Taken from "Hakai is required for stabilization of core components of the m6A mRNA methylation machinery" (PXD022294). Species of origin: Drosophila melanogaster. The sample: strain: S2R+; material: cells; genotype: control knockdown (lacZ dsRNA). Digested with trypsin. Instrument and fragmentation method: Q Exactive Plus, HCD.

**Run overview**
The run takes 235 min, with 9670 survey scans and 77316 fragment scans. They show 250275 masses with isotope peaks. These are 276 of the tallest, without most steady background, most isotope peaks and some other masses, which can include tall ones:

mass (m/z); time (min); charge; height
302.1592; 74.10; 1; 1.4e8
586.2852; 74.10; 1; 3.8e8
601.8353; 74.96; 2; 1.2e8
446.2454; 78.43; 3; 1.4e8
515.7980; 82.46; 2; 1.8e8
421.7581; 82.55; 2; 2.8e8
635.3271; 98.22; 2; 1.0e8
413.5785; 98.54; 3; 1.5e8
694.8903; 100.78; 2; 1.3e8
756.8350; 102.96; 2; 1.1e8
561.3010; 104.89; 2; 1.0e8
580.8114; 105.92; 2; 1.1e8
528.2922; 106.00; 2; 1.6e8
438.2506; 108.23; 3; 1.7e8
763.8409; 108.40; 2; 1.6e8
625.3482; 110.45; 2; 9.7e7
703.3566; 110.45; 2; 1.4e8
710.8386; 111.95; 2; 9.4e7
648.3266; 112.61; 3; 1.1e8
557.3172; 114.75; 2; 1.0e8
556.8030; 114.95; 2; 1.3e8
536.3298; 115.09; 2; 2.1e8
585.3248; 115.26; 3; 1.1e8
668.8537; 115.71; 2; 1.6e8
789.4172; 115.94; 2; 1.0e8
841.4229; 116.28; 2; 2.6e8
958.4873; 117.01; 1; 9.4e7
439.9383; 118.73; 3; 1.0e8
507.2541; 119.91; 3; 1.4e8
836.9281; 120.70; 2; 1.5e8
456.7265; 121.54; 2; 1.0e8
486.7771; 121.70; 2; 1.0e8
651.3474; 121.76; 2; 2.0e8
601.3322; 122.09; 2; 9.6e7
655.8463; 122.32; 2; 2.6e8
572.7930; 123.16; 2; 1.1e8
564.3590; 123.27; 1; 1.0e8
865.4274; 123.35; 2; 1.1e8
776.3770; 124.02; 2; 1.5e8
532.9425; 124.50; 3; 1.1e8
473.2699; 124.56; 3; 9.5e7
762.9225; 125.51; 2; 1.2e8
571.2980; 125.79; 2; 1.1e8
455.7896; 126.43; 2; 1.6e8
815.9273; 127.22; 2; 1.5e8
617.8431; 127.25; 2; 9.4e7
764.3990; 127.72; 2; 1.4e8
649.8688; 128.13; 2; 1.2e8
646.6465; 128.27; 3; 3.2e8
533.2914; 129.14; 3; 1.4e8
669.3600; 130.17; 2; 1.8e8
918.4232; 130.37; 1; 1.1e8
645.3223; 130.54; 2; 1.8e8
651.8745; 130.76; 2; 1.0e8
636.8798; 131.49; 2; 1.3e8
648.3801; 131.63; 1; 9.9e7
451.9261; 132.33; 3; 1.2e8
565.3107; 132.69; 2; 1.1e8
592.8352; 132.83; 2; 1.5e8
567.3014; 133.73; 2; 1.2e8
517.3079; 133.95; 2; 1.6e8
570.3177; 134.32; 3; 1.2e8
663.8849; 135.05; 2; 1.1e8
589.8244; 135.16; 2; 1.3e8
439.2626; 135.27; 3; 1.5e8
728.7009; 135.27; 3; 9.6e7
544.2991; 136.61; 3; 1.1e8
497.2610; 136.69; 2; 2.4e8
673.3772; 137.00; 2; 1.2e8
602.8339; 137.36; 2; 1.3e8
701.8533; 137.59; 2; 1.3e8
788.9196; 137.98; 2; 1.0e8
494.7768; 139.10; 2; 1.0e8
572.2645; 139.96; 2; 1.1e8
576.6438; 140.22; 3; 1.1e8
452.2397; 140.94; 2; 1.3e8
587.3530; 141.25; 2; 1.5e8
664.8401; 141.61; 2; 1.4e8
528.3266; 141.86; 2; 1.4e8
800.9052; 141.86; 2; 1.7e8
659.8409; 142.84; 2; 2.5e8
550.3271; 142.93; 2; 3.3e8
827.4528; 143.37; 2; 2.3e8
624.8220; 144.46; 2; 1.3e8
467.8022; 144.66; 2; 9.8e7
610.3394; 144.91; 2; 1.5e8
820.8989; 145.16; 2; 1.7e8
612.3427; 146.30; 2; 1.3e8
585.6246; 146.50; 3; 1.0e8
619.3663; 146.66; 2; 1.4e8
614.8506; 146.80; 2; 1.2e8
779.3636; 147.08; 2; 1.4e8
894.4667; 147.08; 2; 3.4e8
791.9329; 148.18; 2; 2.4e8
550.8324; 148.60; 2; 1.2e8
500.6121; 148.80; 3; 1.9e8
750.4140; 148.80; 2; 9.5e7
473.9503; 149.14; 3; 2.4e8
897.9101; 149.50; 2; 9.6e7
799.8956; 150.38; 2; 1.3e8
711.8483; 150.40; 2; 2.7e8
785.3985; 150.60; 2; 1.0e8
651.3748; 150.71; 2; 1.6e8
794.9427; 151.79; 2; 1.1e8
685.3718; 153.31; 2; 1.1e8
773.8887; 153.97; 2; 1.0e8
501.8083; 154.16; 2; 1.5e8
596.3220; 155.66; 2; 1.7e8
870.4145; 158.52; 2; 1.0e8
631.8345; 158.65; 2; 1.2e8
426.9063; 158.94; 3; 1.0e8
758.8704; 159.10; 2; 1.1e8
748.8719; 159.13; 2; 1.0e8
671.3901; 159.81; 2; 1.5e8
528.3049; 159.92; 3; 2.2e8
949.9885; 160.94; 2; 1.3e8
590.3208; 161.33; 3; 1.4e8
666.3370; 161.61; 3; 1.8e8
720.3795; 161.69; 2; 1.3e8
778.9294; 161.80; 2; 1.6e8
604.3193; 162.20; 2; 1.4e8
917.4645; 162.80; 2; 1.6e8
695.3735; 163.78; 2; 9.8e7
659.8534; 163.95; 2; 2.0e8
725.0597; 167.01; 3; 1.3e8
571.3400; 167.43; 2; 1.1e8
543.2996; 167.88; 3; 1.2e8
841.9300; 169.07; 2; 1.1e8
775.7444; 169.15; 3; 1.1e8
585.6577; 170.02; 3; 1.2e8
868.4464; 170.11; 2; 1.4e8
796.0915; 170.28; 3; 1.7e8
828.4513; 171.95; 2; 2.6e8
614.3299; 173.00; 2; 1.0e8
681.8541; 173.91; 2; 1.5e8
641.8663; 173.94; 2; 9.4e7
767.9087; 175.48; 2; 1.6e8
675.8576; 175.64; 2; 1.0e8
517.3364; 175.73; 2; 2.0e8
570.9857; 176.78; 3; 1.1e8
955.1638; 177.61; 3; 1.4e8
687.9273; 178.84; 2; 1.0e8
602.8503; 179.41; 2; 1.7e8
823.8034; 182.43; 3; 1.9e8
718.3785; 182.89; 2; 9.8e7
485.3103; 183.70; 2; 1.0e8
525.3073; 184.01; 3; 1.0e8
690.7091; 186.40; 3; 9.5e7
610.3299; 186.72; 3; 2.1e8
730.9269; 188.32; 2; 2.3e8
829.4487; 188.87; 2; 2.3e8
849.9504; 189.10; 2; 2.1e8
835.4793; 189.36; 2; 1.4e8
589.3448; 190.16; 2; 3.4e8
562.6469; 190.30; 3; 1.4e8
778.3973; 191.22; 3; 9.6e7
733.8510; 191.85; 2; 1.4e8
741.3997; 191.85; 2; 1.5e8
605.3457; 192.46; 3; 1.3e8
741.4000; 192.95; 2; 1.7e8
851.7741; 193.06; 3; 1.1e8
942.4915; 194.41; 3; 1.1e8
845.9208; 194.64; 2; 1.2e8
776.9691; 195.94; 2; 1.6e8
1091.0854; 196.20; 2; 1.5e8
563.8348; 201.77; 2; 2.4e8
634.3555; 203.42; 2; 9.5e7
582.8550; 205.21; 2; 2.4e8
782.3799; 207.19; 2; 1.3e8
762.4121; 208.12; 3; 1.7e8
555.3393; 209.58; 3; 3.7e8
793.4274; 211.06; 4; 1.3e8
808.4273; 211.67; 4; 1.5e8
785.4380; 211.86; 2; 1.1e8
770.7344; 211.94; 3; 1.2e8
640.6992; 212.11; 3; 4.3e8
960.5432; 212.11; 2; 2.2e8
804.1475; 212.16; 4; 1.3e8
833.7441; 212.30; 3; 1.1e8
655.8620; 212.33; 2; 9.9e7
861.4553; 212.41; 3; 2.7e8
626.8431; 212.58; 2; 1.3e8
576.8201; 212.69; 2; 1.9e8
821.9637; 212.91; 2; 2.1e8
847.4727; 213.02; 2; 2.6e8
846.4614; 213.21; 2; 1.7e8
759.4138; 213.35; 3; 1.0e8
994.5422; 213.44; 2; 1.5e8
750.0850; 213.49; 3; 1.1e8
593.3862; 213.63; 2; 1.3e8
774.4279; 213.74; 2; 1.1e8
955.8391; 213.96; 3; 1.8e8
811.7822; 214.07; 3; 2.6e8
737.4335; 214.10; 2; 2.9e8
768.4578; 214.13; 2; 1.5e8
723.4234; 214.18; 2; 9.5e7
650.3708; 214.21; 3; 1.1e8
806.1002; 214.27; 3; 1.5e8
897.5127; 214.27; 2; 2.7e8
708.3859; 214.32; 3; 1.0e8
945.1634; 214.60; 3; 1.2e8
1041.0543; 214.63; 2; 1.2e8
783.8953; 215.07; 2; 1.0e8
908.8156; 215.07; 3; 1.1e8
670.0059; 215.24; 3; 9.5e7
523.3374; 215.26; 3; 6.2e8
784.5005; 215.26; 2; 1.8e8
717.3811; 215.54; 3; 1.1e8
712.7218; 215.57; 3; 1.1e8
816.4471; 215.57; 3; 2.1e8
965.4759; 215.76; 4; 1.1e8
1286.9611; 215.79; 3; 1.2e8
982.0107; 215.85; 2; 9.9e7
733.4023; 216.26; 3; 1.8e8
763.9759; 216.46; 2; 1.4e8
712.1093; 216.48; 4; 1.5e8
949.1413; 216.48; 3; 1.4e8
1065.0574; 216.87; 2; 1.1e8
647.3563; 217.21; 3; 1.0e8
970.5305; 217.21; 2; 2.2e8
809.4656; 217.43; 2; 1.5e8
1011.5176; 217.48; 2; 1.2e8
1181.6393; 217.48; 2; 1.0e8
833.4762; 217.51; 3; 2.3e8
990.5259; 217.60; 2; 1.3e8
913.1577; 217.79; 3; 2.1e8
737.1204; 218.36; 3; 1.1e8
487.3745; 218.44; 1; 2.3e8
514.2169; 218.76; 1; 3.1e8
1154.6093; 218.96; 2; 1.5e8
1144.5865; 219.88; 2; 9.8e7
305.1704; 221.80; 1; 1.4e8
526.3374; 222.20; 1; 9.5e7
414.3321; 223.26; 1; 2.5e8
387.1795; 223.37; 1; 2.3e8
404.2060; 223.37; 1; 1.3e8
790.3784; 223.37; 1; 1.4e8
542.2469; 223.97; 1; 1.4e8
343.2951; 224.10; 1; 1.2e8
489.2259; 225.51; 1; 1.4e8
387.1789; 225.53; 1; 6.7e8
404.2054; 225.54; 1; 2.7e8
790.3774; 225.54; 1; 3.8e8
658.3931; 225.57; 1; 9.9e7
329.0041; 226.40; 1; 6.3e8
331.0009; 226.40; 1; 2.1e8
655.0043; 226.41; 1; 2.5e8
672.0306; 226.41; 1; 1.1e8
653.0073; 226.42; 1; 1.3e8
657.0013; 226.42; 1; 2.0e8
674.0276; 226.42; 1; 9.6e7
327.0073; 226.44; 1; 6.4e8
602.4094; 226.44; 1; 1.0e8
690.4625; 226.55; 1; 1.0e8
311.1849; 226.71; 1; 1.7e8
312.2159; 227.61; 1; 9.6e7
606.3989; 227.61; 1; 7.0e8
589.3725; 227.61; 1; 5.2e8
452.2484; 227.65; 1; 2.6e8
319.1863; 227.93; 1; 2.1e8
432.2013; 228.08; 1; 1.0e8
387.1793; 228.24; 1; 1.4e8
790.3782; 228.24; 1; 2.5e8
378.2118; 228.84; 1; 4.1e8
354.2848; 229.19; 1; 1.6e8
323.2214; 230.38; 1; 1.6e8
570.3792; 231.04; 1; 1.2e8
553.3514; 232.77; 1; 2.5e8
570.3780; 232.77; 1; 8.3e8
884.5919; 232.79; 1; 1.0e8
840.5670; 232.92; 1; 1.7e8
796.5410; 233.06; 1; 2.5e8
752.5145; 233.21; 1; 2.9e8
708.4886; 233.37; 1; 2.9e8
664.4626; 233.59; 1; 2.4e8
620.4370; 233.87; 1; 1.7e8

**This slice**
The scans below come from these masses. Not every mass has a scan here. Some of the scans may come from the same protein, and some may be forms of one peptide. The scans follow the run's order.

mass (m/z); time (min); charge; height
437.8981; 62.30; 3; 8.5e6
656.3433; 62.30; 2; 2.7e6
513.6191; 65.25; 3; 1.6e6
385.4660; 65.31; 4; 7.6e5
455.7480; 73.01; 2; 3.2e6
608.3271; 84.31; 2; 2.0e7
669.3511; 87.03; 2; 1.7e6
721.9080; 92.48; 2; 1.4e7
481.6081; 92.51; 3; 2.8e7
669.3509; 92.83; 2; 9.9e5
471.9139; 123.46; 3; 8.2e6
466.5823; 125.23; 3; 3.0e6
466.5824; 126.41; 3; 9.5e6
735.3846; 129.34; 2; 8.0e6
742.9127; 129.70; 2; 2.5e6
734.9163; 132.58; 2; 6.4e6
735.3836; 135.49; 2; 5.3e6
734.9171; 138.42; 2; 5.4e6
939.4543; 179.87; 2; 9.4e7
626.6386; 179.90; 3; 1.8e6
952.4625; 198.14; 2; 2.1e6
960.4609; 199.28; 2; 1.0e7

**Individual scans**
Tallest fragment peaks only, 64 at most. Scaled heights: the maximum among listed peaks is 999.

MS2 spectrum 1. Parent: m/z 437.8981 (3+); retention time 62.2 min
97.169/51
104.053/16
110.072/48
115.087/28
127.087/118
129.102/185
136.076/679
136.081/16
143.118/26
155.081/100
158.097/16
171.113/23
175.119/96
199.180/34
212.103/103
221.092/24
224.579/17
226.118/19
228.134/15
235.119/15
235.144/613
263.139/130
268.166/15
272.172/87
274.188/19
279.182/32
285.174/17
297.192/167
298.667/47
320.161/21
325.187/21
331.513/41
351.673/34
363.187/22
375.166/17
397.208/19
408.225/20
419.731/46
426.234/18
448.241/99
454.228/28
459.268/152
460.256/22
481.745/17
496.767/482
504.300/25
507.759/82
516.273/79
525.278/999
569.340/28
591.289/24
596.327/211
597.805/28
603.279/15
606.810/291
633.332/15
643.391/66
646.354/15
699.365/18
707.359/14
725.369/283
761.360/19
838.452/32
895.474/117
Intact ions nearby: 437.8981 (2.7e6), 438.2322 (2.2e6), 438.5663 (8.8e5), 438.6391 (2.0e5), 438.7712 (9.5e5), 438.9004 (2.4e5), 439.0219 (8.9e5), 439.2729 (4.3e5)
Ranking:
1) VYGPGIEHGQVR [0.99]
From: Filamin-A (cher, Q9VEN1)
Matched peaks:
ion	m/z
Imm-H	110.07
int GP-CO	127.09
Imm-Y	136.08
int GI-CO	143.12
int GP	155.08
int GI	171.11
y1+	175.12
int GPG	212.10
int YG	221.09
int QV	228.13
a2+	235.14
b2+	263.14
int PGI	268.17
y2+	274.19
y5++	298.67
b3+	320.16
int GPGI	325.19
y9+++	331.51
y6++	363.19
int YGPG	375.17
int PGIE	397.21
y7++	419.73
y8++	448.24
y4+	459.27
y9++	496.77
y10-H2O++	516.27
y10++	525.28
int PGIEHG	591.29
y5+	596.33
y11-H2O++	597.81
y11++	606.81
y6-H2O+	707.36
y6+	725.37
y7+	838.45
y8+	895.47

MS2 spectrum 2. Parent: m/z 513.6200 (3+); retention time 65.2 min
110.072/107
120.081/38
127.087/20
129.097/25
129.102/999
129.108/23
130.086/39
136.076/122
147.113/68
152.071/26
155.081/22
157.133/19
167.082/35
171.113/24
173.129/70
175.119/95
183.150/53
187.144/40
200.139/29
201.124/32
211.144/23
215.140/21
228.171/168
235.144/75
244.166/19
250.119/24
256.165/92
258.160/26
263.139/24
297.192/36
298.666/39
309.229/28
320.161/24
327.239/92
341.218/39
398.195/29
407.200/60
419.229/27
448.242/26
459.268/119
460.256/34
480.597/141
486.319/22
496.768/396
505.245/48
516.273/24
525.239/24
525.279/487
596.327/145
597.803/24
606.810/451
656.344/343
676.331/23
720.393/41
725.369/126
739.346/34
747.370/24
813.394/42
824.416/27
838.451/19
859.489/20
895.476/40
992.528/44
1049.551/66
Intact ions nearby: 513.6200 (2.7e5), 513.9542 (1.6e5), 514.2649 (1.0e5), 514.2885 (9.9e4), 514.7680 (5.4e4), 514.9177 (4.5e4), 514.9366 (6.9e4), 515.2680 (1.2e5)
Against scan 1, this peptide measures about 227.17 Da heavier. The peaks in common include scan 1's y5++, y6+, y7+, y8+, y8++, y9++, y10++ and y11++.
Ranking:
1) VKVYGPGIEHGQVR [0.99]
From: Filamin-A (cher, Q9VEN1)
Matched peaks:
ion	m/z
Imm-H	110.07
int GP-CO	127.09
Imm-Y	136.08
int GP	155.08
int GI	171.11
y1+	175.12
b2-NH3+	211.14
b2+	228.17
int VY-CO	235.14
int VY	263.14
y5++	298.67
b3-H2O+	309.23
int VYG	320.16
b3+	327.24
y8++	448.24
y4+	459.27
y13+++	480.60
y9++	496.77
y10-H2O++	516.27
y10++	525.28
y5+	596.33
y11-H2O++	597.80
y11++	606.81
y12++	656.34
y13++	720.39
y6+	725.37
y7+	838.45
y8+	895.48
y9+	992.53
y10+	1049.55

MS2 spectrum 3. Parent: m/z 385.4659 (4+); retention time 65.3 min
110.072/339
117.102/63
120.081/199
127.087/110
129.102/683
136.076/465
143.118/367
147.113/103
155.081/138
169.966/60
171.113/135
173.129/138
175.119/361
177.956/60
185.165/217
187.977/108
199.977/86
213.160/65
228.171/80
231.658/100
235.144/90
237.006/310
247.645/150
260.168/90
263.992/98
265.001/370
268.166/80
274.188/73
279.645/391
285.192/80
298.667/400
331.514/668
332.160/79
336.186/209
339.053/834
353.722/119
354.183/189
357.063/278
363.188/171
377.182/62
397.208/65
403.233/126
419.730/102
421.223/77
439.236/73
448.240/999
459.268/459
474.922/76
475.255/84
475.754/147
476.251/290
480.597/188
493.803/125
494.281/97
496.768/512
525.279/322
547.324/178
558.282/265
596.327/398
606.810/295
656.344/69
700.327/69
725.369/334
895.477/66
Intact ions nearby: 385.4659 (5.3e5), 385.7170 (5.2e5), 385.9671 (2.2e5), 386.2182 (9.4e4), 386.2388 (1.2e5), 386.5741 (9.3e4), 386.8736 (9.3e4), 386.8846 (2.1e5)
Same neutral mass as scan 2, in a different charge state and at about the same time. Recurring here: that scan's y6+, y8+, y8++, y9++, y10++, y11++, y12++ and y13+++.
Ranking:
1) VKVYGPGIEHGQVR [0.99]
From: Filamin-A (cher, Q9VEN1)
Matched peaks:
ion	m/z
Imm-H	110.07
int GP-CO	127.09
Imm-Y	136.08
int GI-CO	143.12
int GP	155.08
int GI	171.11
y1+	175.12
b2+	228.17
int PGI	268.17
y2+	274.19
y5++	298.67
y9+++	331.51
y6-H2O++	354.18
y6++	363.19
int PGIE	397.21
y7++	419.73
y8-H2O++	439.24
y8++	448.24
y4+	459.27
y13+++	480.60
y9++	496.77
y10++	525.28
b5+	547.32
y5+	596.33
y11++	606.81
y12++	656.34
y6+	725.37
y8+	895.48

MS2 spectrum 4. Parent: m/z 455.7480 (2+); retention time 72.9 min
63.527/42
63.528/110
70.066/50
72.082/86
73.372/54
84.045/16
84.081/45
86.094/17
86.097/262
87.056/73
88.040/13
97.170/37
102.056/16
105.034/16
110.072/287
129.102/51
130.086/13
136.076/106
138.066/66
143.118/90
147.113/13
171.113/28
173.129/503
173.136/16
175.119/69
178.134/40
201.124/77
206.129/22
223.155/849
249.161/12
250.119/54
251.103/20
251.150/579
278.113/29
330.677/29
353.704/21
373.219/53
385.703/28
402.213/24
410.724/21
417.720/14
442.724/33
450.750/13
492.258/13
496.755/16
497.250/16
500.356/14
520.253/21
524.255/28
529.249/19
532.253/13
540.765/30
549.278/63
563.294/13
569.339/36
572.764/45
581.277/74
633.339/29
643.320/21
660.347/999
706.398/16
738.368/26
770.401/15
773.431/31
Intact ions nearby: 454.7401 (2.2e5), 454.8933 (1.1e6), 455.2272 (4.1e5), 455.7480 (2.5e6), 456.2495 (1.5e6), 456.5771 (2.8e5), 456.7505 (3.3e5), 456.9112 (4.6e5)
Ranking:
1) HIPGSPFR [0.95]
From: Filamin-A (cher, Q9VEN1)
Matched peaks:
ion	m/z
Imm-P	70.07
Imm-L/I	86.10
Imm-H	110.07
y1+	175.12
a2+	223.16
b2+	251.15
y6++	330.68
y3-NH3+	402.21
b5+	492.26
y5+	563.29
y6-NH3+	643.32
y6+	660.35
y7+	773.43
Likely co-fragmented peptide: SLNYNHLM(ox)PTR [z=3] - b2+ 201.12, y3+ 373.22, y4+ 520.25, y5+ 633.34, y6+ 770.40

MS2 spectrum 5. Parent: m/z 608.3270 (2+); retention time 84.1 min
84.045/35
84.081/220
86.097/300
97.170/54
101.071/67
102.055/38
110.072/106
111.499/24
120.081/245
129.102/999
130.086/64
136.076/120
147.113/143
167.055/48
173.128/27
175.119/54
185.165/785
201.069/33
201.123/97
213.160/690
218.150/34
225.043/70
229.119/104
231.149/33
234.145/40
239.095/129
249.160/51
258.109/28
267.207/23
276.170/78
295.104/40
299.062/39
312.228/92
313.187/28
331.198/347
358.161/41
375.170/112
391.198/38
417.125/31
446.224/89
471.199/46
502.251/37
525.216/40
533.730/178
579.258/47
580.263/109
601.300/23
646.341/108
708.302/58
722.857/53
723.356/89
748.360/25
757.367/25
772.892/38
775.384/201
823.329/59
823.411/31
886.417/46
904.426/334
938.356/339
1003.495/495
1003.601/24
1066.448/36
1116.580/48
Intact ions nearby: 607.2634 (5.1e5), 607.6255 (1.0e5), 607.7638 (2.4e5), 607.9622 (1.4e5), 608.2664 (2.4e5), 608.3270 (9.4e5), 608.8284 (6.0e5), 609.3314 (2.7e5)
Ranking:
1) VLVEETVDPSK [0.99]
From: Filamin-A (cher, Q9VEN1)
Matched peaks:
ion	m/z
Imm-E-H2O	84.05
Imm-K-NH3	84.08
Imm-L/I	86.10
Imm-E	102.06
y1-H2O+	129.10
y1-NH3+	130.09
y1+	147.11
int TV-CO	173.13
a2+	185.17
int TV	201.12
b2+	213.16
int VE	229.12
y2+	234.15
b3+	312.23
y3-H2O+	313.19
y3+	331.20
int VEE	358.16
y4+	446.22
y9++	502.25
y6+	646.34
y7-H2O+	757.37
y7+	775.38
y8-H2O+	886.42
y8+	904.43
y9+	1003.50
y10+	1116.58

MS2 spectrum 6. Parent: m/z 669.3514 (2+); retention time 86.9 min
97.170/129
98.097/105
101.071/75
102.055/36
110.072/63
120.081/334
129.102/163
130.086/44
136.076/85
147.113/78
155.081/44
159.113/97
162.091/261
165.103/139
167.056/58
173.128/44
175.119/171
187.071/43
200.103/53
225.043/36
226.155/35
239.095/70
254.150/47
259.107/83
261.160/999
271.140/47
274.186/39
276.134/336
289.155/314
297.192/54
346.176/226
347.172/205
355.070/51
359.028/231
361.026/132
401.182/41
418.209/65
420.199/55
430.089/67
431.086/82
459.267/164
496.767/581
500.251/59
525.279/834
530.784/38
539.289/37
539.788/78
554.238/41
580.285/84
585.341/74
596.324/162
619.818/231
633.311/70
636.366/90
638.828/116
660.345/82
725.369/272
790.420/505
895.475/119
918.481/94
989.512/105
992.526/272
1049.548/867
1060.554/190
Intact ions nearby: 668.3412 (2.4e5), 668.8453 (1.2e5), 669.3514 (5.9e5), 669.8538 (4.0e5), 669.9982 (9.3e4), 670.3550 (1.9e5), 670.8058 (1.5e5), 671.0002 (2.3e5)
Ranking: no confident match

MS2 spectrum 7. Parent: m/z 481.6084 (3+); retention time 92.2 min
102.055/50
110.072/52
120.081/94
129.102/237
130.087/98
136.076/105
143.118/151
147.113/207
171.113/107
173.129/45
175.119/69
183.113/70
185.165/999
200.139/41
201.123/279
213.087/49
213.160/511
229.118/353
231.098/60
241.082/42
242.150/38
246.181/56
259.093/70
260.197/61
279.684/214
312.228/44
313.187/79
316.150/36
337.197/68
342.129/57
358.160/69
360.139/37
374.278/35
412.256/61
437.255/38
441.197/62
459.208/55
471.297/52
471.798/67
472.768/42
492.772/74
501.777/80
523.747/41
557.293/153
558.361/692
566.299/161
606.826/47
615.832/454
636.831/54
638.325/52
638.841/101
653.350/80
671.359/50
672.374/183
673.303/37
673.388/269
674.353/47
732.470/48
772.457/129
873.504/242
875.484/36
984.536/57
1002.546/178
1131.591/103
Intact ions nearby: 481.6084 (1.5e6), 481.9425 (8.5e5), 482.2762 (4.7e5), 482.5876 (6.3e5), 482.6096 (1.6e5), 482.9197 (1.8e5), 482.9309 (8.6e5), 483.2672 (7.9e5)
Relative to scan 5, this peptide measures about 227.16 Da heavier. Recurring here: scan 5's b2+, b3+ and y1+. Moved by the same mass: scan 5's y3+ to 558.36 (y5+ here), y4+ to 673.39 (y6+ here), y6+ to 873.50 (y8+ here), y7+ to 1002.55 (y9+ here), y8+ to 1131.59 (y10+ here).
Ranking:
1) VLVEETVDPSKVK [0.99]
From: Filamin-A (cher, Q9VEN1)
Matched peaks:
ion	m/z
Imm-E	102.06
y1-H2O+	129.10
y1-NH3+	130.09
y1+	147.11
int TV-CO	173.13
int TV-H2O	183.11
a2+	185.17
int TV	201.12
int DP	213.09
b2+	213.16
int VE	229.12
int ET	231.10
int EE-H2O	241.08
y2+	246.18
int EE	259.09
y5++	279.68
b3+	312.23
int PSK	313.19
int TVD	316.15
y6++	337.20
int EET-H2O	342.13
int VEE	358.16
int EET	360.14
y3+	374.28
int PSKV	412.26
y8++	437.26
int VEET	459.21
y9-H2O++	492.77
y9++	501.78
y10-H2O++	557.29
y5+	558.36
y10++	566.30
y11-H2O++	606.83
y11++	615.83
b6-H2O+	653.35
b6+	671.36
y12++	672.37
y6+	673.39
y7+	772.46
y8+	873.50
y9-H2O+	984.54
y9+	1002.55
y10+	1131.59

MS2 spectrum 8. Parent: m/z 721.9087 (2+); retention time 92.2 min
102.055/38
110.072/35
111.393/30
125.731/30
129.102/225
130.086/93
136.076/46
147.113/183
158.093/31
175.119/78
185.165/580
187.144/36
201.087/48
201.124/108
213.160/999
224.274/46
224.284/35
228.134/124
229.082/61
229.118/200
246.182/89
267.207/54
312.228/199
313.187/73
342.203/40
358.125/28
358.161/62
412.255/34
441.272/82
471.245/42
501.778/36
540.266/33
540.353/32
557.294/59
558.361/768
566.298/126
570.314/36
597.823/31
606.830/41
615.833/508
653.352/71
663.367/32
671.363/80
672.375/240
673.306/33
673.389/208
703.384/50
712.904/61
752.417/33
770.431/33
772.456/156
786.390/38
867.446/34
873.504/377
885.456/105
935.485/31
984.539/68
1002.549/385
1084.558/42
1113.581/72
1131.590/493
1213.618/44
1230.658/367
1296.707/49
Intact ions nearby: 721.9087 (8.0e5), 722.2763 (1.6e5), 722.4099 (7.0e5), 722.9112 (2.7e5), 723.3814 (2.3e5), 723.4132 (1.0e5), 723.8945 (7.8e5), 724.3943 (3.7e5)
The same neutral mass as scan 7, in a different charge state and at about the same time. Recurring here: that scan's y7+, y8+, y9+, y9++, y10+, y10++, y11++ and y12++.
Ranking:
1) VLVEETVDPSKVK [0.99]
From: Filamin-A (cher, Q9VEN1)
Matched peaks:
ion	m/z
Imm-E	102.06
y1-H2O+	129.10
y1-NH3+	130.09
y1+	147.11
a2+	185.17
int TV	201.12
b2+	213.16
int VE	229.12
y2+	246.18
b3+	312.23
int PSK	313.19
int LVE	342.20
int VEE	358.16
int PSKV	412.26
b4+	441.27
int LVEE	471.25
y9++	501.78
y5-H2O+	540.35
y10-H2O++	557.29
y5+	558.36
y10++	566.30
b5+	570.31
y11-H2O++	606.83
y11++	615.83
b6-H2O+	653.35
y12-H2O++	663.37
b6+	671.36
y12++	672.38
y6+	673.39
p-H2O++	712.90
b7-H2O+	752.42
b7+	770.43
y7+	772.46
b8-H2O+	867.45
y8+	873.50
b8+	885.46
y9-H2O+	984.54
y9+	1002.55
y10-H2O+	1113.58
y10+	1131.59
y11+	1230.66
b12+	1296.71

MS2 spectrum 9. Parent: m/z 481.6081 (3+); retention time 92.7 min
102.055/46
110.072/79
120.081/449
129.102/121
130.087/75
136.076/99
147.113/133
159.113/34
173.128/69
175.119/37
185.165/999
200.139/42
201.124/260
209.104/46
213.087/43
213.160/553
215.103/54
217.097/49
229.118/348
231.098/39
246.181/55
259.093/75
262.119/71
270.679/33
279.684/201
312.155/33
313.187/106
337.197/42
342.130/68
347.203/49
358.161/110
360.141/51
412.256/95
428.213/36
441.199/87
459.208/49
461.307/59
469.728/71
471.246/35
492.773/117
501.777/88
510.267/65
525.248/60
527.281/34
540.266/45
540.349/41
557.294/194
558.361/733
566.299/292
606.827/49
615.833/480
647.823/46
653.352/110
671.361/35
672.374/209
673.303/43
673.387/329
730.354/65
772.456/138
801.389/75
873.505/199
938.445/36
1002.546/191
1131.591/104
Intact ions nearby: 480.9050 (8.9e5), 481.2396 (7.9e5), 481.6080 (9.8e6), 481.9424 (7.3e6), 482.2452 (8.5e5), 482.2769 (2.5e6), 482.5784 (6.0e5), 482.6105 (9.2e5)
The same neutral mass as scan 8, at another charge and at about the same time. The peaks in common include that scan's y7+, y8+, y9+, y9++, y10+, y10++, y11++ and y12++.
Ranking:
1) VLVEETVDPSKVK [0.99]
From: Filamin-A (cher, Q9VEN1)
Matched peaks:
ion	m/z
Imm-E	102.06
y1-H2O+	129.10
y1-NH3+	130.09
y1+	147.11
int TV-CO	173.13
a2+	185.17
int TV	201.12
int DP	213.09
b2+	213.16
int VD	215.10
int VE	229.12
int ET	231.10
y2+	246.18
int EE	259.09
y5-H2O++	270.68
y5++	279.68
int VDP	312.16
int PSK	313.19
y6++	337.20
int EET-H2O	342.13
int VEE	358.16
int EET	360.14
int PSKV	412.26
int DPSK	428.21
int VEET	459.21
y4+	461.31
int LVEE	471.25
y9-H2O++	492.77
y9++	501.78
y5-H2O+	540.35
y10-H2O++	557.29
y5+	558.36
y10++	566.30
y11-H2O++	606.83
y11++	615.83
b6-H2O+	653.35
b6+	671.36
y12++	672.37
y6+	673.39
y7+	772.46
y8+	873.51
y9+	1002.55
y10+	1131.59

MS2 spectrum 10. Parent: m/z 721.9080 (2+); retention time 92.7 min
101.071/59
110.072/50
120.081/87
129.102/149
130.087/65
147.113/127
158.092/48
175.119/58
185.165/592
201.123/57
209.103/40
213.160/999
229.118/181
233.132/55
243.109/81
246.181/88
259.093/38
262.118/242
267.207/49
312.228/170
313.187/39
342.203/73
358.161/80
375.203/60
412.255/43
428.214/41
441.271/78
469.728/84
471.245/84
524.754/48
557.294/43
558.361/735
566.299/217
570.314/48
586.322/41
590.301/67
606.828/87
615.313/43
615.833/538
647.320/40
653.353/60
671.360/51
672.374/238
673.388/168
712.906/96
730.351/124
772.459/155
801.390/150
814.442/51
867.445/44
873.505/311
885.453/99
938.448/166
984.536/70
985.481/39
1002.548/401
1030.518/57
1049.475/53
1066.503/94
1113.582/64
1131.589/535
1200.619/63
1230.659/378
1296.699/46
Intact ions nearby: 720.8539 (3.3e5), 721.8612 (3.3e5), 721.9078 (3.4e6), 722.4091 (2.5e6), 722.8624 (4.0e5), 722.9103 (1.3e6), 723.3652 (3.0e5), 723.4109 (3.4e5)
Same neutral mass as scan 9, in a different charge state and at about the same time. Recurring here: that scan's y6+, y7+, y8+, y9+, y10+, y10++, y11++ and y12++.
Ranking:
1) VLVEETVDPSKVK [0.99]
From: Filamin-A (cher, Q9VEN1)
Matched peaks:
ion	m/z
y1-H2O+	129.10
y1-NH3+	130.09
y1+	147.11
a2+	185.17
int TV	201.12
b2+	213.16
int VE	229.12
y2+	246.18
int EE	259.09
b3+	312.23
int PSK	313.19
int LVE	342.20
int VEE	358.16
int PSKV	412.26
int DPSK	428.21
b4+	441.27
int LVEE	471.25
y10-H2O++	557.29
y5+	558.36
y10++	566.30
b5+	570.31
y11-H2O++	606.83
y11++	615.83
b6-H2O+	653.35
b6+	671.36
y12++	672.37
y6+	673.39
p-H2O++	712.91
y7+	772.46
b8-H2O+	867.45
y8+	873.51
b8+	885.45
y9-H2O+	984.54
y9+	1002.55
y10-H2O+	1113.58
y10+	1131.59
y11+	1230.66
b12+	1296.70
Likely co-fragmented peptide: FNIQHAGYYATR [z=2] - y1+ 175.12, b2+ 262.12, b3+ 375.20, y6+ 730.35, y7+ 801.39, y8+ 938.45, y9+ 1066.50

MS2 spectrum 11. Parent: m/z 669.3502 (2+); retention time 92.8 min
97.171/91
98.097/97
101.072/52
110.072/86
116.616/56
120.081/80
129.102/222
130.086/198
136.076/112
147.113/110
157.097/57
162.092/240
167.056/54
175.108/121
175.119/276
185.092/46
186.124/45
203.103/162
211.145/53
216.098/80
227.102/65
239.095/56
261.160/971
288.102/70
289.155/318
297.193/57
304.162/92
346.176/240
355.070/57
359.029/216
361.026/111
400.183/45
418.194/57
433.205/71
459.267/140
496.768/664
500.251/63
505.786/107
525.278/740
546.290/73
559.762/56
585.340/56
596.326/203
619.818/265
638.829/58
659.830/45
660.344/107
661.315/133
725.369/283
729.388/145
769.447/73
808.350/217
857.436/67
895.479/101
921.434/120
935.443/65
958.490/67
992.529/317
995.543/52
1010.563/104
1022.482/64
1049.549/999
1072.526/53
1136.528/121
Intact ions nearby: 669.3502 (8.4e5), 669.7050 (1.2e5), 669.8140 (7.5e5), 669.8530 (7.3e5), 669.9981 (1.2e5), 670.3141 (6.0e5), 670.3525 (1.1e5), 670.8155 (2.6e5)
Ranking:
1) (+26)-VYGPGIEHGQVR [0.30]
2) something else [0.70]
From: Filamin-A (cher, Q9VEN1), if the peptide is right
Matched peaks:
ion	m/z
a1+	98.10
Imm-Q	101.07
Imm-H	110.07
Imm-Y	136.08
y1+	175.12
a2+	261.16
b2+	289.16
b3+	346.18
y4+	459.27
y9++	496.77
b5+	500.25
y10++	525.28
y5+	596.33
p-H2O++	660.34
y6+	725.37
y8+	895.48
y9+	992.53
y10+	1049.55

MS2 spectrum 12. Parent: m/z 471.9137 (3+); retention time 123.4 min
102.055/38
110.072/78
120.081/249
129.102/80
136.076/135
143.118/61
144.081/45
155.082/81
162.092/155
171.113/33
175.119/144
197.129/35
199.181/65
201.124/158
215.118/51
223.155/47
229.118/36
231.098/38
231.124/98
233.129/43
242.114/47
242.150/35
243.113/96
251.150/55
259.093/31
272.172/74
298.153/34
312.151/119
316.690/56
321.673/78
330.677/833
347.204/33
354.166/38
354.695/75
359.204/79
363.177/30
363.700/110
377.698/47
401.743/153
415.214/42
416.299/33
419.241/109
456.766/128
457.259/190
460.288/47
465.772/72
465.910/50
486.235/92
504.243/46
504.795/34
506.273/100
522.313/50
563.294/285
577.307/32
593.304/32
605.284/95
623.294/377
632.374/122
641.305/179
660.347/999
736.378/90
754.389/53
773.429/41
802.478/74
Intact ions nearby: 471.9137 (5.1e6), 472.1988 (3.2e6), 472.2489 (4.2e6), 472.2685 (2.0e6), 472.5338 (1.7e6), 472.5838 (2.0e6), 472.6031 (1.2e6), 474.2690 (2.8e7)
Compared with scan 4, this peptide measures about 503.24 Da heavier. Shared peaks include scan 4's y1+, y5+, y6+, y6++ and y7+. Moved by the same mass: that scan's b2+ to 754.39 (b6+ here).
Ranking:
1) (ac)-FADKHIPGSPFR [0.90]
From: Filamin-A (cher, Q9VEN1)
Matched peaks:
ion	m/z
Imm-H	110.07
Imm-F	120.08
int PG	155.08
a1+	162.09
y1+	175.12
int HI-CO	223.16
a2+	233.13
int PGS	242.11
b2-H2O+	243.11
int HI	251.15
b5-H2O++	312.15
y6-H2O++	321.67
y6++	330.68
b6++	377.70
y3+	419.24
p-H2O+++	465.91
b4-H2O+	486.24
b4+	504.24
y4+	506.27
y5+	563.29
y10++	577.31
b5-H2O+	623.29
b5+	641.31
y6+	660.35
b6-H2O+	736.38
b6+	754.39
y7+	773.43

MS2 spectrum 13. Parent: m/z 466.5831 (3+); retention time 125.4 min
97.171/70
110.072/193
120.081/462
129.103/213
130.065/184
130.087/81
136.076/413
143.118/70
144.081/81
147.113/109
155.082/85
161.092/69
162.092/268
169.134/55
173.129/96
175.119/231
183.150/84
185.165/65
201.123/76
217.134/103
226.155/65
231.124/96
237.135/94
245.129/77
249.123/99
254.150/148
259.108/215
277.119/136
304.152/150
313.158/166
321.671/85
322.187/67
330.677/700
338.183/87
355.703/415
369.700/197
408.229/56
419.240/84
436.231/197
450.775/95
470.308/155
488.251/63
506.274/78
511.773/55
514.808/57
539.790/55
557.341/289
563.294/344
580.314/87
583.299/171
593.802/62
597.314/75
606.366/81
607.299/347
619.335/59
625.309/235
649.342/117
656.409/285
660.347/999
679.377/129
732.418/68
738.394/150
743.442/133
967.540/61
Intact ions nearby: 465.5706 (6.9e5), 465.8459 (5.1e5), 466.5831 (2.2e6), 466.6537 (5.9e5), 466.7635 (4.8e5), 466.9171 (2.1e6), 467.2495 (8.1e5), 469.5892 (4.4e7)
Relative to scan 12, the neutral mass is about 15.99 Da lighter. The peaks in common include scan 12's y1+, y3+, y4+, y5+, y6+ and y6++. Shifted by that mass, divided by the ion's charge: that scan's b4+ to 488.25, b5+ to 625.31, b6+ to 738.39, b6++ to 369.70.
Ranking:
1) (+26)-FADKHIPGSPFR [0.85]
2) something else [0.15]
From: Filamin-A (cher, Q9VEN1)
Matched peaks:
ion	m/z
Imm-H	110.07
Imm-F	120.08
int PG	155.08
y1+	175.12
a2+	217.13
b2+	245.13
b5-H2O++	304.15
b5++	313.16
y6-H2O++	321.67
y2+	322.19
y6++	330.68
b6++	369.70
y3+	419.24
b4+	488.25
y4+	506.27
y5+	563.29
a5+	597.31
b5-H2O+	607.30
b5+	625.31
y6+	660.35
b6+	738.39

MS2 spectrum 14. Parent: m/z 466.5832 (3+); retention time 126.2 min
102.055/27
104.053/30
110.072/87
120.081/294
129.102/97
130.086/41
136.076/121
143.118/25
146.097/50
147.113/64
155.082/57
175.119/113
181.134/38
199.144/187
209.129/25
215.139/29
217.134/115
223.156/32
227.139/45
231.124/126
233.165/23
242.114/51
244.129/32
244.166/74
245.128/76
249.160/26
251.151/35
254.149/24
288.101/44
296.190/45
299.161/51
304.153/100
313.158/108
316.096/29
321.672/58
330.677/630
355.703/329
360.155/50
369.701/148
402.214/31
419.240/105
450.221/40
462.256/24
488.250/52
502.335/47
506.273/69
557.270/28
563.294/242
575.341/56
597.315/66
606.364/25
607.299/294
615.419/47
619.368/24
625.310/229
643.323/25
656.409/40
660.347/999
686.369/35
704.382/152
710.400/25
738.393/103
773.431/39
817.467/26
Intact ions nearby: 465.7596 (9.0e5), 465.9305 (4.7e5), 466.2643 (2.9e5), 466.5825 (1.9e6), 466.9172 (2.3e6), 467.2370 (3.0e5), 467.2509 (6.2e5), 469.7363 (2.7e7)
The same precursor as scan 13. The peaks in common include that scan's b6+, b6++, y1+, y3+, y4+, y5+, y6+ and y6++.
Ranking:
1) (+26)-FADKHIPGSPFR [0.85]
2) something else [0.15]
From: Filamin-A (cher, Q9VEN1)
Matched peaks:
ion	m/z
Imm-H	110.07
Imm-F	120.08
a1+	146.10
int PG	155.08
y1+	175.12
a2+	217.13
int HI-CO	223.16
int PGS	242.11
int DK	244.13
b2+	245.13
int HI	251.15
b5-H2O++	304.15
b5++	313.16
y6-H2O++	321.67
y6++	330.68
b3+	360.16
b6++	369.70
y3-NH3+	402.21
y3+	419.24
b4+	488.25
y4+	506.27
y5+	563.29
a5+	597.32
b5-H2O+	607.30
b5+	625.31
y6-NH3+	643.32
y6+	660.35
a6+	710.40
b6+	738.39
y7+	773.43

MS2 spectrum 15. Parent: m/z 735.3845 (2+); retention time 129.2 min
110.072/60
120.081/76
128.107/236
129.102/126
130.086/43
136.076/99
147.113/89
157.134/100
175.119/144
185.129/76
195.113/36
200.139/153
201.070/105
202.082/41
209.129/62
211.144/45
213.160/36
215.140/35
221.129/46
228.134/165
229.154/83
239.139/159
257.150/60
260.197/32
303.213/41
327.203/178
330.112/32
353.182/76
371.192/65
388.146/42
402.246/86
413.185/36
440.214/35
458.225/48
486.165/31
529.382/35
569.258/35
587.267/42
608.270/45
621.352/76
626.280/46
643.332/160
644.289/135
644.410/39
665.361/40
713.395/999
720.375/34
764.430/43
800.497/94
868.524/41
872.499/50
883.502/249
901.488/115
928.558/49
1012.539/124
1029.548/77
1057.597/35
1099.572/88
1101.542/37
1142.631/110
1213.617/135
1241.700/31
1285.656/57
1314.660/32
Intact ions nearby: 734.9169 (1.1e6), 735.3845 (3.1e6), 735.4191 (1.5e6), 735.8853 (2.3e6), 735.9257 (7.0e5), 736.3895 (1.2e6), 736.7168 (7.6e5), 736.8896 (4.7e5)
Ranking:
1) (ac)-LTNSEGIPVDNLR [0.90]
From: Filamin-A (cher, Q9VEN1)
Matched peaks:
ion	m/z
a1+	128.11
y1+	175.12
int NL-CO	200.14
int NS	202.08
int IP	211.14
int NL	228.13
a2+	229.15
b2-H2O+	239.14
b2+	257.15
b3-H2O+	353.18
b3+	371.19
int NSEG	388.15
y3+	402.25
b4-H2O+	440.21
b4+	458.23
b5-H2O+	569.26
b5+	587.27
b6-H2O+	626.28
b6+	644.29
y6+	713.40
y8+	883.50
y9+	1012.54
y10+	1099.57
y11+	1213.62
y12+	1314.66

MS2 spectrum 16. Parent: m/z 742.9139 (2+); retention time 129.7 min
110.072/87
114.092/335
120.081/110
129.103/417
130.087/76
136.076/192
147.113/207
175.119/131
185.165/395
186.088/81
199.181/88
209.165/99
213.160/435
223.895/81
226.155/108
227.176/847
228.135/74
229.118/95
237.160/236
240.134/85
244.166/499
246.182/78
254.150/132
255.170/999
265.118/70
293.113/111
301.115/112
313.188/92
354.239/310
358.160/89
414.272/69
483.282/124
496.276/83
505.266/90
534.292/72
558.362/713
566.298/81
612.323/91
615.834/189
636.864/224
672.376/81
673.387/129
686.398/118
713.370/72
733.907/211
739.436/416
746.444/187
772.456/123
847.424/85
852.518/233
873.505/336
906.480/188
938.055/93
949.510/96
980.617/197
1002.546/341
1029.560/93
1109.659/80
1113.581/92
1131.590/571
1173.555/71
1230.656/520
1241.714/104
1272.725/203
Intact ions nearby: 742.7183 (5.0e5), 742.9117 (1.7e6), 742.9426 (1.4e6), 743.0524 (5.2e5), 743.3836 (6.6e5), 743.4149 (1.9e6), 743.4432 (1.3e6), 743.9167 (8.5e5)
Relative to scan 7, the neutral mass is about 42.01 Da heavier. Recurring here: that scan's y6+, y7+, y8+, y9+, y10+, y10++, y11++ and y12++. Shifted by that mass: that scan's b2+ to 255.17, b3+ to 354.24, b6+ to 713.37.
Ranking:
1) (ac)-VLVEETVDPSKVK [0.85]
2) something else [0.15]
From: Filamin-A (cher, Q9VEN1)
Matched peaks:
ion	m/z
a1+	114.09
y1-H2O+	129.10
y1-NH3+	130.09
y1+	147.11
int LV-CO	185.17
int LV	213.16
a2+	227.18
int VE	229.12
b2-H2O+	237.16
y2+	246.18
b2+	255.17
int PSK	313.19
b3+	354.24
int VEE	358.16
b4+	483.28
y5+	558.36
y10++	566.30
b5+	612.32
y11++	615.83
y12++	672.38
y6+	673.39
b6+	713.37
p-H2O++	733.91
y7+	772.46
y8+	873.51
y9+	1002.55
y10-H2O+	1113.58
y10+	1131.59
y11+	1230.66

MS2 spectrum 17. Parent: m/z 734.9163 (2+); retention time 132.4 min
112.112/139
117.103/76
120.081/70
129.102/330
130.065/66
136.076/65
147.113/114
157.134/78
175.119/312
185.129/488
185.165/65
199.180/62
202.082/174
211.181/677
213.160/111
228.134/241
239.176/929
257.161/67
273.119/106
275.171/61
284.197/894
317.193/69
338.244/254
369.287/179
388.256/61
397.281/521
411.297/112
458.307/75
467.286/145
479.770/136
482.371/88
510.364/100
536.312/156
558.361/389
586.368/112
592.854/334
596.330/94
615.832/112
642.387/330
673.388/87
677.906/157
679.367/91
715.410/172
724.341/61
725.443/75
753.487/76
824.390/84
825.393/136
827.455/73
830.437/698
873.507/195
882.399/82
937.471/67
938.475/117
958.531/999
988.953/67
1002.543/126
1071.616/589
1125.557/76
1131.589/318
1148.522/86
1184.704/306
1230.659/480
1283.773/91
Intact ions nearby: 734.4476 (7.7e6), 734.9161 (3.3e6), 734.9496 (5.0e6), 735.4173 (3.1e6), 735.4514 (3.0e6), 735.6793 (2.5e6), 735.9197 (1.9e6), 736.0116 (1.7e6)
Compared with scan 7, the neutral mass is about 26.01 Da heavier. Recurring here: that scan's y1+, y5+, y6+, y8+, y9+, y10+ and y11++. Moved by the same mass: scan 7's b2+ to 239.18, b3+ to 338.24.
Ranking:
1) (+26)-VLVEETVDPSKVK [0.65]
2) something else [0.35]
From: Filamin-A (cher, Q9VEN1), if the peptide is right
Matched peaks:
ion	m/z
y1-H2O+	129.10
y1+	147.11
a2+	211.18
b2+	239.18
b3+	338.24
b4+	467.29
y5+	558.36
b5+	596.33
y11++	615.83
y6+	673.39
b6-H2O+	679.37
y8+	873.51
y9+	1002.54
y10+	1131.59
y11+	1230.66

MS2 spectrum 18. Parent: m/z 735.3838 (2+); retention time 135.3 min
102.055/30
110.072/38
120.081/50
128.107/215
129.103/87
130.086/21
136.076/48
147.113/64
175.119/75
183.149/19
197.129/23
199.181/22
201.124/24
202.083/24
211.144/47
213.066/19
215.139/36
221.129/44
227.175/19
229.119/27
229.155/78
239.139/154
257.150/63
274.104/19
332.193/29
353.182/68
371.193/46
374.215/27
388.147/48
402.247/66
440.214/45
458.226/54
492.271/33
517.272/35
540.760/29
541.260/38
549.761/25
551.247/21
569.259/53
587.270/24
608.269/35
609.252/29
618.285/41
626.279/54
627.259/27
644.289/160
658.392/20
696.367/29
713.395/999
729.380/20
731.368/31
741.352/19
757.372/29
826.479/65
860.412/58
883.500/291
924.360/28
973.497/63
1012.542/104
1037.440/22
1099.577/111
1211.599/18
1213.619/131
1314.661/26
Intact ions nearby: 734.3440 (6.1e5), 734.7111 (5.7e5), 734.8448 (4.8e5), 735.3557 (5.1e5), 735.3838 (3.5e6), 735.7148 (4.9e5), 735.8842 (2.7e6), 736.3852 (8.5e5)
Same precursor as scan 15, but 6 min later. Shared peaks include that scan's y1+, y3+, y6+, y8+, y9+, y10+, y11+ and y12+.
Ranking:
1) (ac)-LTNSEGIPVDNLR [0.90]
From: Filamin-A (cher, Q9VEN1)
Matched peaks:
ion	m/z
Imm-E	102.06
a1+	128.11
y1+	175.12
int IP-CO	183.15
int PV	197.13
int NS	202.08
int IP	211.14
a2+	229.16
b2-H2O+	239.14
b2+	257.15
int SEG	274.10
b3-H2O+	353.18
b3+	371.19
int NSEG	388.15
y3+	402.25
b4-H2O+	440.21
b4+	458.23
y4+	517.27
b5-H2O+	569.26
b5+	587.27
b6-H2O+	626.28
b6-NH3+	627.26
b6+	644.29
y6-NH3+	696.37
y6+	713.40
a7+	729.38
b7+	757.37
y7+	826.48
y8+	883.50
y9+	1012.54
y10+	1099.58
y11+	1213.62
y12+	1314.66

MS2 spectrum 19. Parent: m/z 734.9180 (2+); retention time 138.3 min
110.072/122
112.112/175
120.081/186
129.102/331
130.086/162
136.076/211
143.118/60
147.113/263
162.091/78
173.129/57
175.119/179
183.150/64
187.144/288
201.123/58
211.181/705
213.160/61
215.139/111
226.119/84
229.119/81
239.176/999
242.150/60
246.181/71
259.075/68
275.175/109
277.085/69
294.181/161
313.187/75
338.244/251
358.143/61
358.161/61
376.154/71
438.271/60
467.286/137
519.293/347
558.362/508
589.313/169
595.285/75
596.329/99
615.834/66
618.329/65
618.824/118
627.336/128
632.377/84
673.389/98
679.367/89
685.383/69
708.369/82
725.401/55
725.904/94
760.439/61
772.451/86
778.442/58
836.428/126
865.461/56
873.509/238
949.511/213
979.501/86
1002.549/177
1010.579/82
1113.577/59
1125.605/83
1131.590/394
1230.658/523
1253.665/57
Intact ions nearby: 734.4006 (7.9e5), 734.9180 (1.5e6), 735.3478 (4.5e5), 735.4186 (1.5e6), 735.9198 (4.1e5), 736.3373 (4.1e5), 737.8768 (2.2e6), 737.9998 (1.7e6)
Relative to scan 7, the neutral mass is about 26.02 Da heavier. The peaks in common include scan 7's y2+, y5+, y6+, y7+, y8+, y9+, y10+ and y11++. Moved by the same mass: scan 7's b2+ to 239.18, b3+ to 338.24.
Ranking:
1) (+26)-VLVEETVDPSKVK [0.55]
2) something else [0.45]
From: Filamin-A (cher, Q9VEN1), if the peptide is right
Matched peaks:
ion	m/z
y1-H2O+	129.10
y1-NH3+	130.09
y1+	147.11
int TV-CO	173.13
int TV	201.12
a2+	211.18
int LV	213.16
int VE	229.12
b2+	239.18
y2+	246.18
int PSK	313.19
b3+	338.24
int VEE	358.16
b4+	467.29
y5+	558.36
b5+	596.33
y11++	615.83
y6+	673.39
b6-H2O+	679.37
y7+	772.45
b7-H2O+	778.44
y8+	873.51
y9+	1002.55
y10-H2O+	1113.58
y10+	1131.59
y11+	1230.66

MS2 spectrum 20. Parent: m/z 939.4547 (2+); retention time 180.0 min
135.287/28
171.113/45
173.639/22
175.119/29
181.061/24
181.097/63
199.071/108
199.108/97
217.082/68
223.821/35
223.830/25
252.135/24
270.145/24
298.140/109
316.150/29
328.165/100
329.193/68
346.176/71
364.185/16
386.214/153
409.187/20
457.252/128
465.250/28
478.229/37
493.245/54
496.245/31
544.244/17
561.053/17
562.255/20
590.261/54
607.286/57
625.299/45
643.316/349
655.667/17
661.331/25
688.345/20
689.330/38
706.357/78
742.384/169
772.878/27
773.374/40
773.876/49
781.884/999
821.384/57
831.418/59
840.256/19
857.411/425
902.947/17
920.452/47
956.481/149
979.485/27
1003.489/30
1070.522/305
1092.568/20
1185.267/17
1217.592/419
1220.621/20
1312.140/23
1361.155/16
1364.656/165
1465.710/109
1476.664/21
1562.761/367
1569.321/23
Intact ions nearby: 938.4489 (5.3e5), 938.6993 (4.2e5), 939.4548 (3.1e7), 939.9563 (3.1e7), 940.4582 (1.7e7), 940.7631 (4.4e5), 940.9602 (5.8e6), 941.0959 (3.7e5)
Ranking:
1) ESVPTFFNVDVGEAGPGR [0.99]
From: Filamin-A (cher, Q9VEN1)
Matched peaks:
ion	m/z
int PT-CO	171.11
y1+	175.12
int PT-H2O	181.10
b2-H2O+	199.07
int PT	199.11
b2+	217.08
b3-H2O+	298.14
b3+	316.15
int PTF-H2O	328.17
y3+	329.19
int PTF	346.18
y4+	386.21
int FFN	409.19
y5+	457.25
int PTFF	493.25
b5-H2O+	496.25
int PTFFN	607.29
y7+	643.32
int PTFFNV	706.36
y8+	742.38
y15-H2O++	772.88
y15-NH3++	773.37
y15-NH3++ 13C	773.88
y15++	781.88
y16++	831.42
y9+	857.41
y10+	956.48
b9-H2O+	1003.49
y11+	1070.52
y12+	1217.59
y13+	1364.66
y14+	1465.71
y15+	1562.76

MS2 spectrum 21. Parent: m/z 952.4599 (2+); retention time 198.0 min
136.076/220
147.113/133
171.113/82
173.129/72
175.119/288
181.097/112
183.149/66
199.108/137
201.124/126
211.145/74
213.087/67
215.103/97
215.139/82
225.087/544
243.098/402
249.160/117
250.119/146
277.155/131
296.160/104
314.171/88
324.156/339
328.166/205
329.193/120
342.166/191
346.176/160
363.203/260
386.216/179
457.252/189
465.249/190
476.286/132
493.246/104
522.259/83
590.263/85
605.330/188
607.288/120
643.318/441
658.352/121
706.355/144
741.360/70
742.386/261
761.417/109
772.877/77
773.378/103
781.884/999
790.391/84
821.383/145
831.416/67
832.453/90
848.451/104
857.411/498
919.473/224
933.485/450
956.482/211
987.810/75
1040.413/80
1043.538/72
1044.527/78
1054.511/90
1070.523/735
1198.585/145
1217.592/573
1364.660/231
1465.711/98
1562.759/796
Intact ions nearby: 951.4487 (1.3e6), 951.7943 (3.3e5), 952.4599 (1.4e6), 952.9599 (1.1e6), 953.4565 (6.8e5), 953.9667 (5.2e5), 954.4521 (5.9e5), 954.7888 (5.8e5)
Against scan 20, this peptide measures about 26.01 Da heavier. Recurring here: scan 20's y10+, y11+, y12+, y13+, y14+, y15+, y15++ and y16++. Shifted by that mass: that scan's b2+ to 243.10, b3+ to 342.17.
Ranking:
1) (+26)-ESVPTFFNVDVGEAGPGR [0.85]
2) something else [0.15]
From: Filamin-A (cher, Q9VEN1)
Matched peaks:
ion	m/z
int PT-CO	171.11
y1+	175.12
int PT-H2O	181.10
int PT	199.11
a2+	215.10
b2-H2O+	225.09
b2+	243.10
a3+	314.17
b3-H2O+	324.16
int PTF-H2O	328.17
y3+	329.19
b3+	342.17
int PTF	346.18
y4+	386.22
y5+	457.25
int PTFF	493.25
b5-H2O+	522.26
int PTFFN	607.29
y7+	643.32
int PTFFNV	706.36
y8+	742.39
y15-H2O++	772.88
y15-NH3++	773.38
y15++	781.88
y16++	831.42
y9+	857.41
y10+	956.48
y11+	1070.52
y12+	1217.59
y13+	1364.66
y14+	1465.71
y15+	1562.76

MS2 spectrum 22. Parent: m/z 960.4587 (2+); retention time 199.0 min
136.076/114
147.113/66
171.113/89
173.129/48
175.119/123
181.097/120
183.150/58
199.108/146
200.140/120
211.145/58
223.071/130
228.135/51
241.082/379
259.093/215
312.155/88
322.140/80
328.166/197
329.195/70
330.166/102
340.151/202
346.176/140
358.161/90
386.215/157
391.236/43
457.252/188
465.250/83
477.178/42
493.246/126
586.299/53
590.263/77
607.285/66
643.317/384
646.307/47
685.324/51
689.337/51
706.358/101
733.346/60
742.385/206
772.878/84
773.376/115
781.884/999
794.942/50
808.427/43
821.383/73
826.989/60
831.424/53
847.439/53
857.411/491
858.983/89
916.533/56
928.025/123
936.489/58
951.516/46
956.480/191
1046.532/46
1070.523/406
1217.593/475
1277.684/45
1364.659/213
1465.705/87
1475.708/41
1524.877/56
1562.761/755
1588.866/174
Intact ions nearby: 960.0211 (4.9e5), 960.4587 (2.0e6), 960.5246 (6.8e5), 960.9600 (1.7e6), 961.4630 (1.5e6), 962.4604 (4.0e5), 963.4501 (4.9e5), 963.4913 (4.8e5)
Relative to scan 20, this peptide measures about 42.01 Da heavier. Recurring here: scan 20's y10+, y11+, y12+, y13+, y14+, y15+, y15++ and y16++. Moved by the same mass: that scan's b2+ to 259.09, b3+ to 358.16.
Ranking:
1) (ac)-ESVPTFFNVDVGEAGPGR [0.85]
2) something else [0.15]
From: Filamin-A (cher, Q9VEN1)
Matched peaks:
ion	m/z
int PT-CO	171.11
y1+	175.12
int PT-H2O	181.10
int PT	199.11
b2-H2O+	241.08
b2+	259.09
int PTF-H2O	328.17
y3+	329.20
a3+	330.17
b3-H2O+	340.15
int PTF	346.18
b3+	358.16
y4+	386.22
y5+	457.25
int PTFF	493.25
y6+	586.30
int PTFFN	607.29
y7+	643.32
b6-H2O+	685.32
int PTFFNV	706.36
y8+	742.39
y15-H2O++	772.88
y15-NH3++	773.38
y15++	781.88
y16++	831.42
y9+	857.41
y10+	956.48
y11+	1070.52
y12+	1217.59
y13+	1364.66
y14+	1465.71
y15+	1562.76

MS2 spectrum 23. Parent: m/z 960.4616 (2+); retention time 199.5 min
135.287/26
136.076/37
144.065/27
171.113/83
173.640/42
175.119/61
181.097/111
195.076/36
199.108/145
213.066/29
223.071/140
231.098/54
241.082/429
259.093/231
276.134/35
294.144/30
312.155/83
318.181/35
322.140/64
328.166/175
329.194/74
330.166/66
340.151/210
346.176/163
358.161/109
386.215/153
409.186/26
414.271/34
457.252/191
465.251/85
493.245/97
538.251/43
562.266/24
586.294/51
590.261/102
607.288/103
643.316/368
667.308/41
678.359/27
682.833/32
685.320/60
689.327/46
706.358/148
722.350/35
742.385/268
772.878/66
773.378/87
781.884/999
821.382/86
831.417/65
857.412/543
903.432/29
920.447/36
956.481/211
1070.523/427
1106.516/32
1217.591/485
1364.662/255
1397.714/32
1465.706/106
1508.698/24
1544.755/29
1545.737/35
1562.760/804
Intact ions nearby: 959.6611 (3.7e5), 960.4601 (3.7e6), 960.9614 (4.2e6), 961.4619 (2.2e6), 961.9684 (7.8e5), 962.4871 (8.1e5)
Same precursor as scan 22 and at about the same time. The peaks in common include scan 22's y10+, y11+, y12+, y13+, y14+, y15+, y15++ and y16++.
Ranking:
1) (ac)-ESVPTFFNVDVGEAGPGR [0.85]
2) something else [0.15]
From: Filamin-A (cher, Q9VEN1)
Matched peaks:
ion	m/z
a1+	144.07
int PT-CO	171.11
y1+	175.12
int PT-H2O	181.10
int PT	199.11
a2+	231.10
b2-H2O+	241.08
b2+	259.09
int PTF-H2O	328.17
y3+	329.19
a3+	330.17
b3-H2O+	340.15
int PTF	346.18
b3+	358.16
y4+	386.22
int FFN	409.19
y5+	457.25
int PTFF	493.25
b5-H2O+	538.25
y6+	586.29
int PTFFN	607.29
y7+	643.32
y13++	682.83
b6-H2O+	685.32
int PTFFNV	706.36
y8+	742.39
y15-H2O++	772.88
y15-NH3++	773.38
y15++	781.88
y16++	831.42
y9+	857.41
y10+	956.48
y11+	1070.52
y12+	1217.59
y13+	1364.66
y14+	1465.71
y15-H2O+	1544.76
y15-NH3+	1545.74
y15+	1562.76

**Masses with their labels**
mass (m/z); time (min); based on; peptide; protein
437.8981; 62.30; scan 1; VYGPGIEHGQVR; cher
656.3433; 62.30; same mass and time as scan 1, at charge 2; VYGPGIEHGQVR; cher
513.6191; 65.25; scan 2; VKVYGPGIEHGQVR; cher
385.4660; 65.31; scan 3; VKVYGPGIEHGQVR; cher
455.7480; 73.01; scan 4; HIPGSPFR; cher
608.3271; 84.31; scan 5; VLVEETVDPSK; cher
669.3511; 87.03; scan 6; unknown; -
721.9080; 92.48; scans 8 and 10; VLVEETVDPSKVK; cher
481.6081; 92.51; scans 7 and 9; VLVEETVDPSKVK; cher
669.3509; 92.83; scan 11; (+26)-VYGPGIEHGQVR (only a guess); cher, if the peptide is right
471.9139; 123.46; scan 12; (ac)-FADKHIPGSPFR; cher
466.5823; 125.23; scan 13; (+26)-FADKHIPGSPFR; cher
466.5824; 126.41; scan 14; (+26)-FADKHIPGSPFR; cher
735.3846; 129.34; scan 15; (ac)-LTNSEGIPVDNLR; cher
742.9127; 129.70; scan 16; (ac)-VLVEETVDPSKVK; cher
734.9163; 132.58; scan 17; (+26)-VLVEETVDPSKVK (uncertain); cher, if the peptide is right
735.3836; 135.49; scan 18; (ac)-LTNSEGIPVDNLR; cher
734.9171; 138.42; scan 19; (+26)-VLVEETVDPSKVK (uncertain); cher, if the peptide is right
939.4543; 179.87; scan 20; ESVPTFFNVDVGEAGPGR; cher
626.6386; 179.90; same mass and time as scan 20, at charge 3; ESVPTFFNVDVGEAGPGR; cher
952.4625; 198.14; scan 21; (+26)-ESVPTFFNVDVGEAGPGR; cher
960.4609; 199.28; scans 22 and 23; (ac)-ESVPTFFNVDVGEAGPGR; cher

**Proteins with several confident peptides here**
- Scans 1, 2, 3, 4, 5, 7, 8, 9, 10, 12, 13, 14, 15, 16, 18, 20, 21, 22 and 23: 8 peptides of Filamin-A (cher, Q9VEN1). These scans cover residues 1008-1062 and 1067-1079 of its 2210 residues. Scans 11, 17 and 19 may belong here too.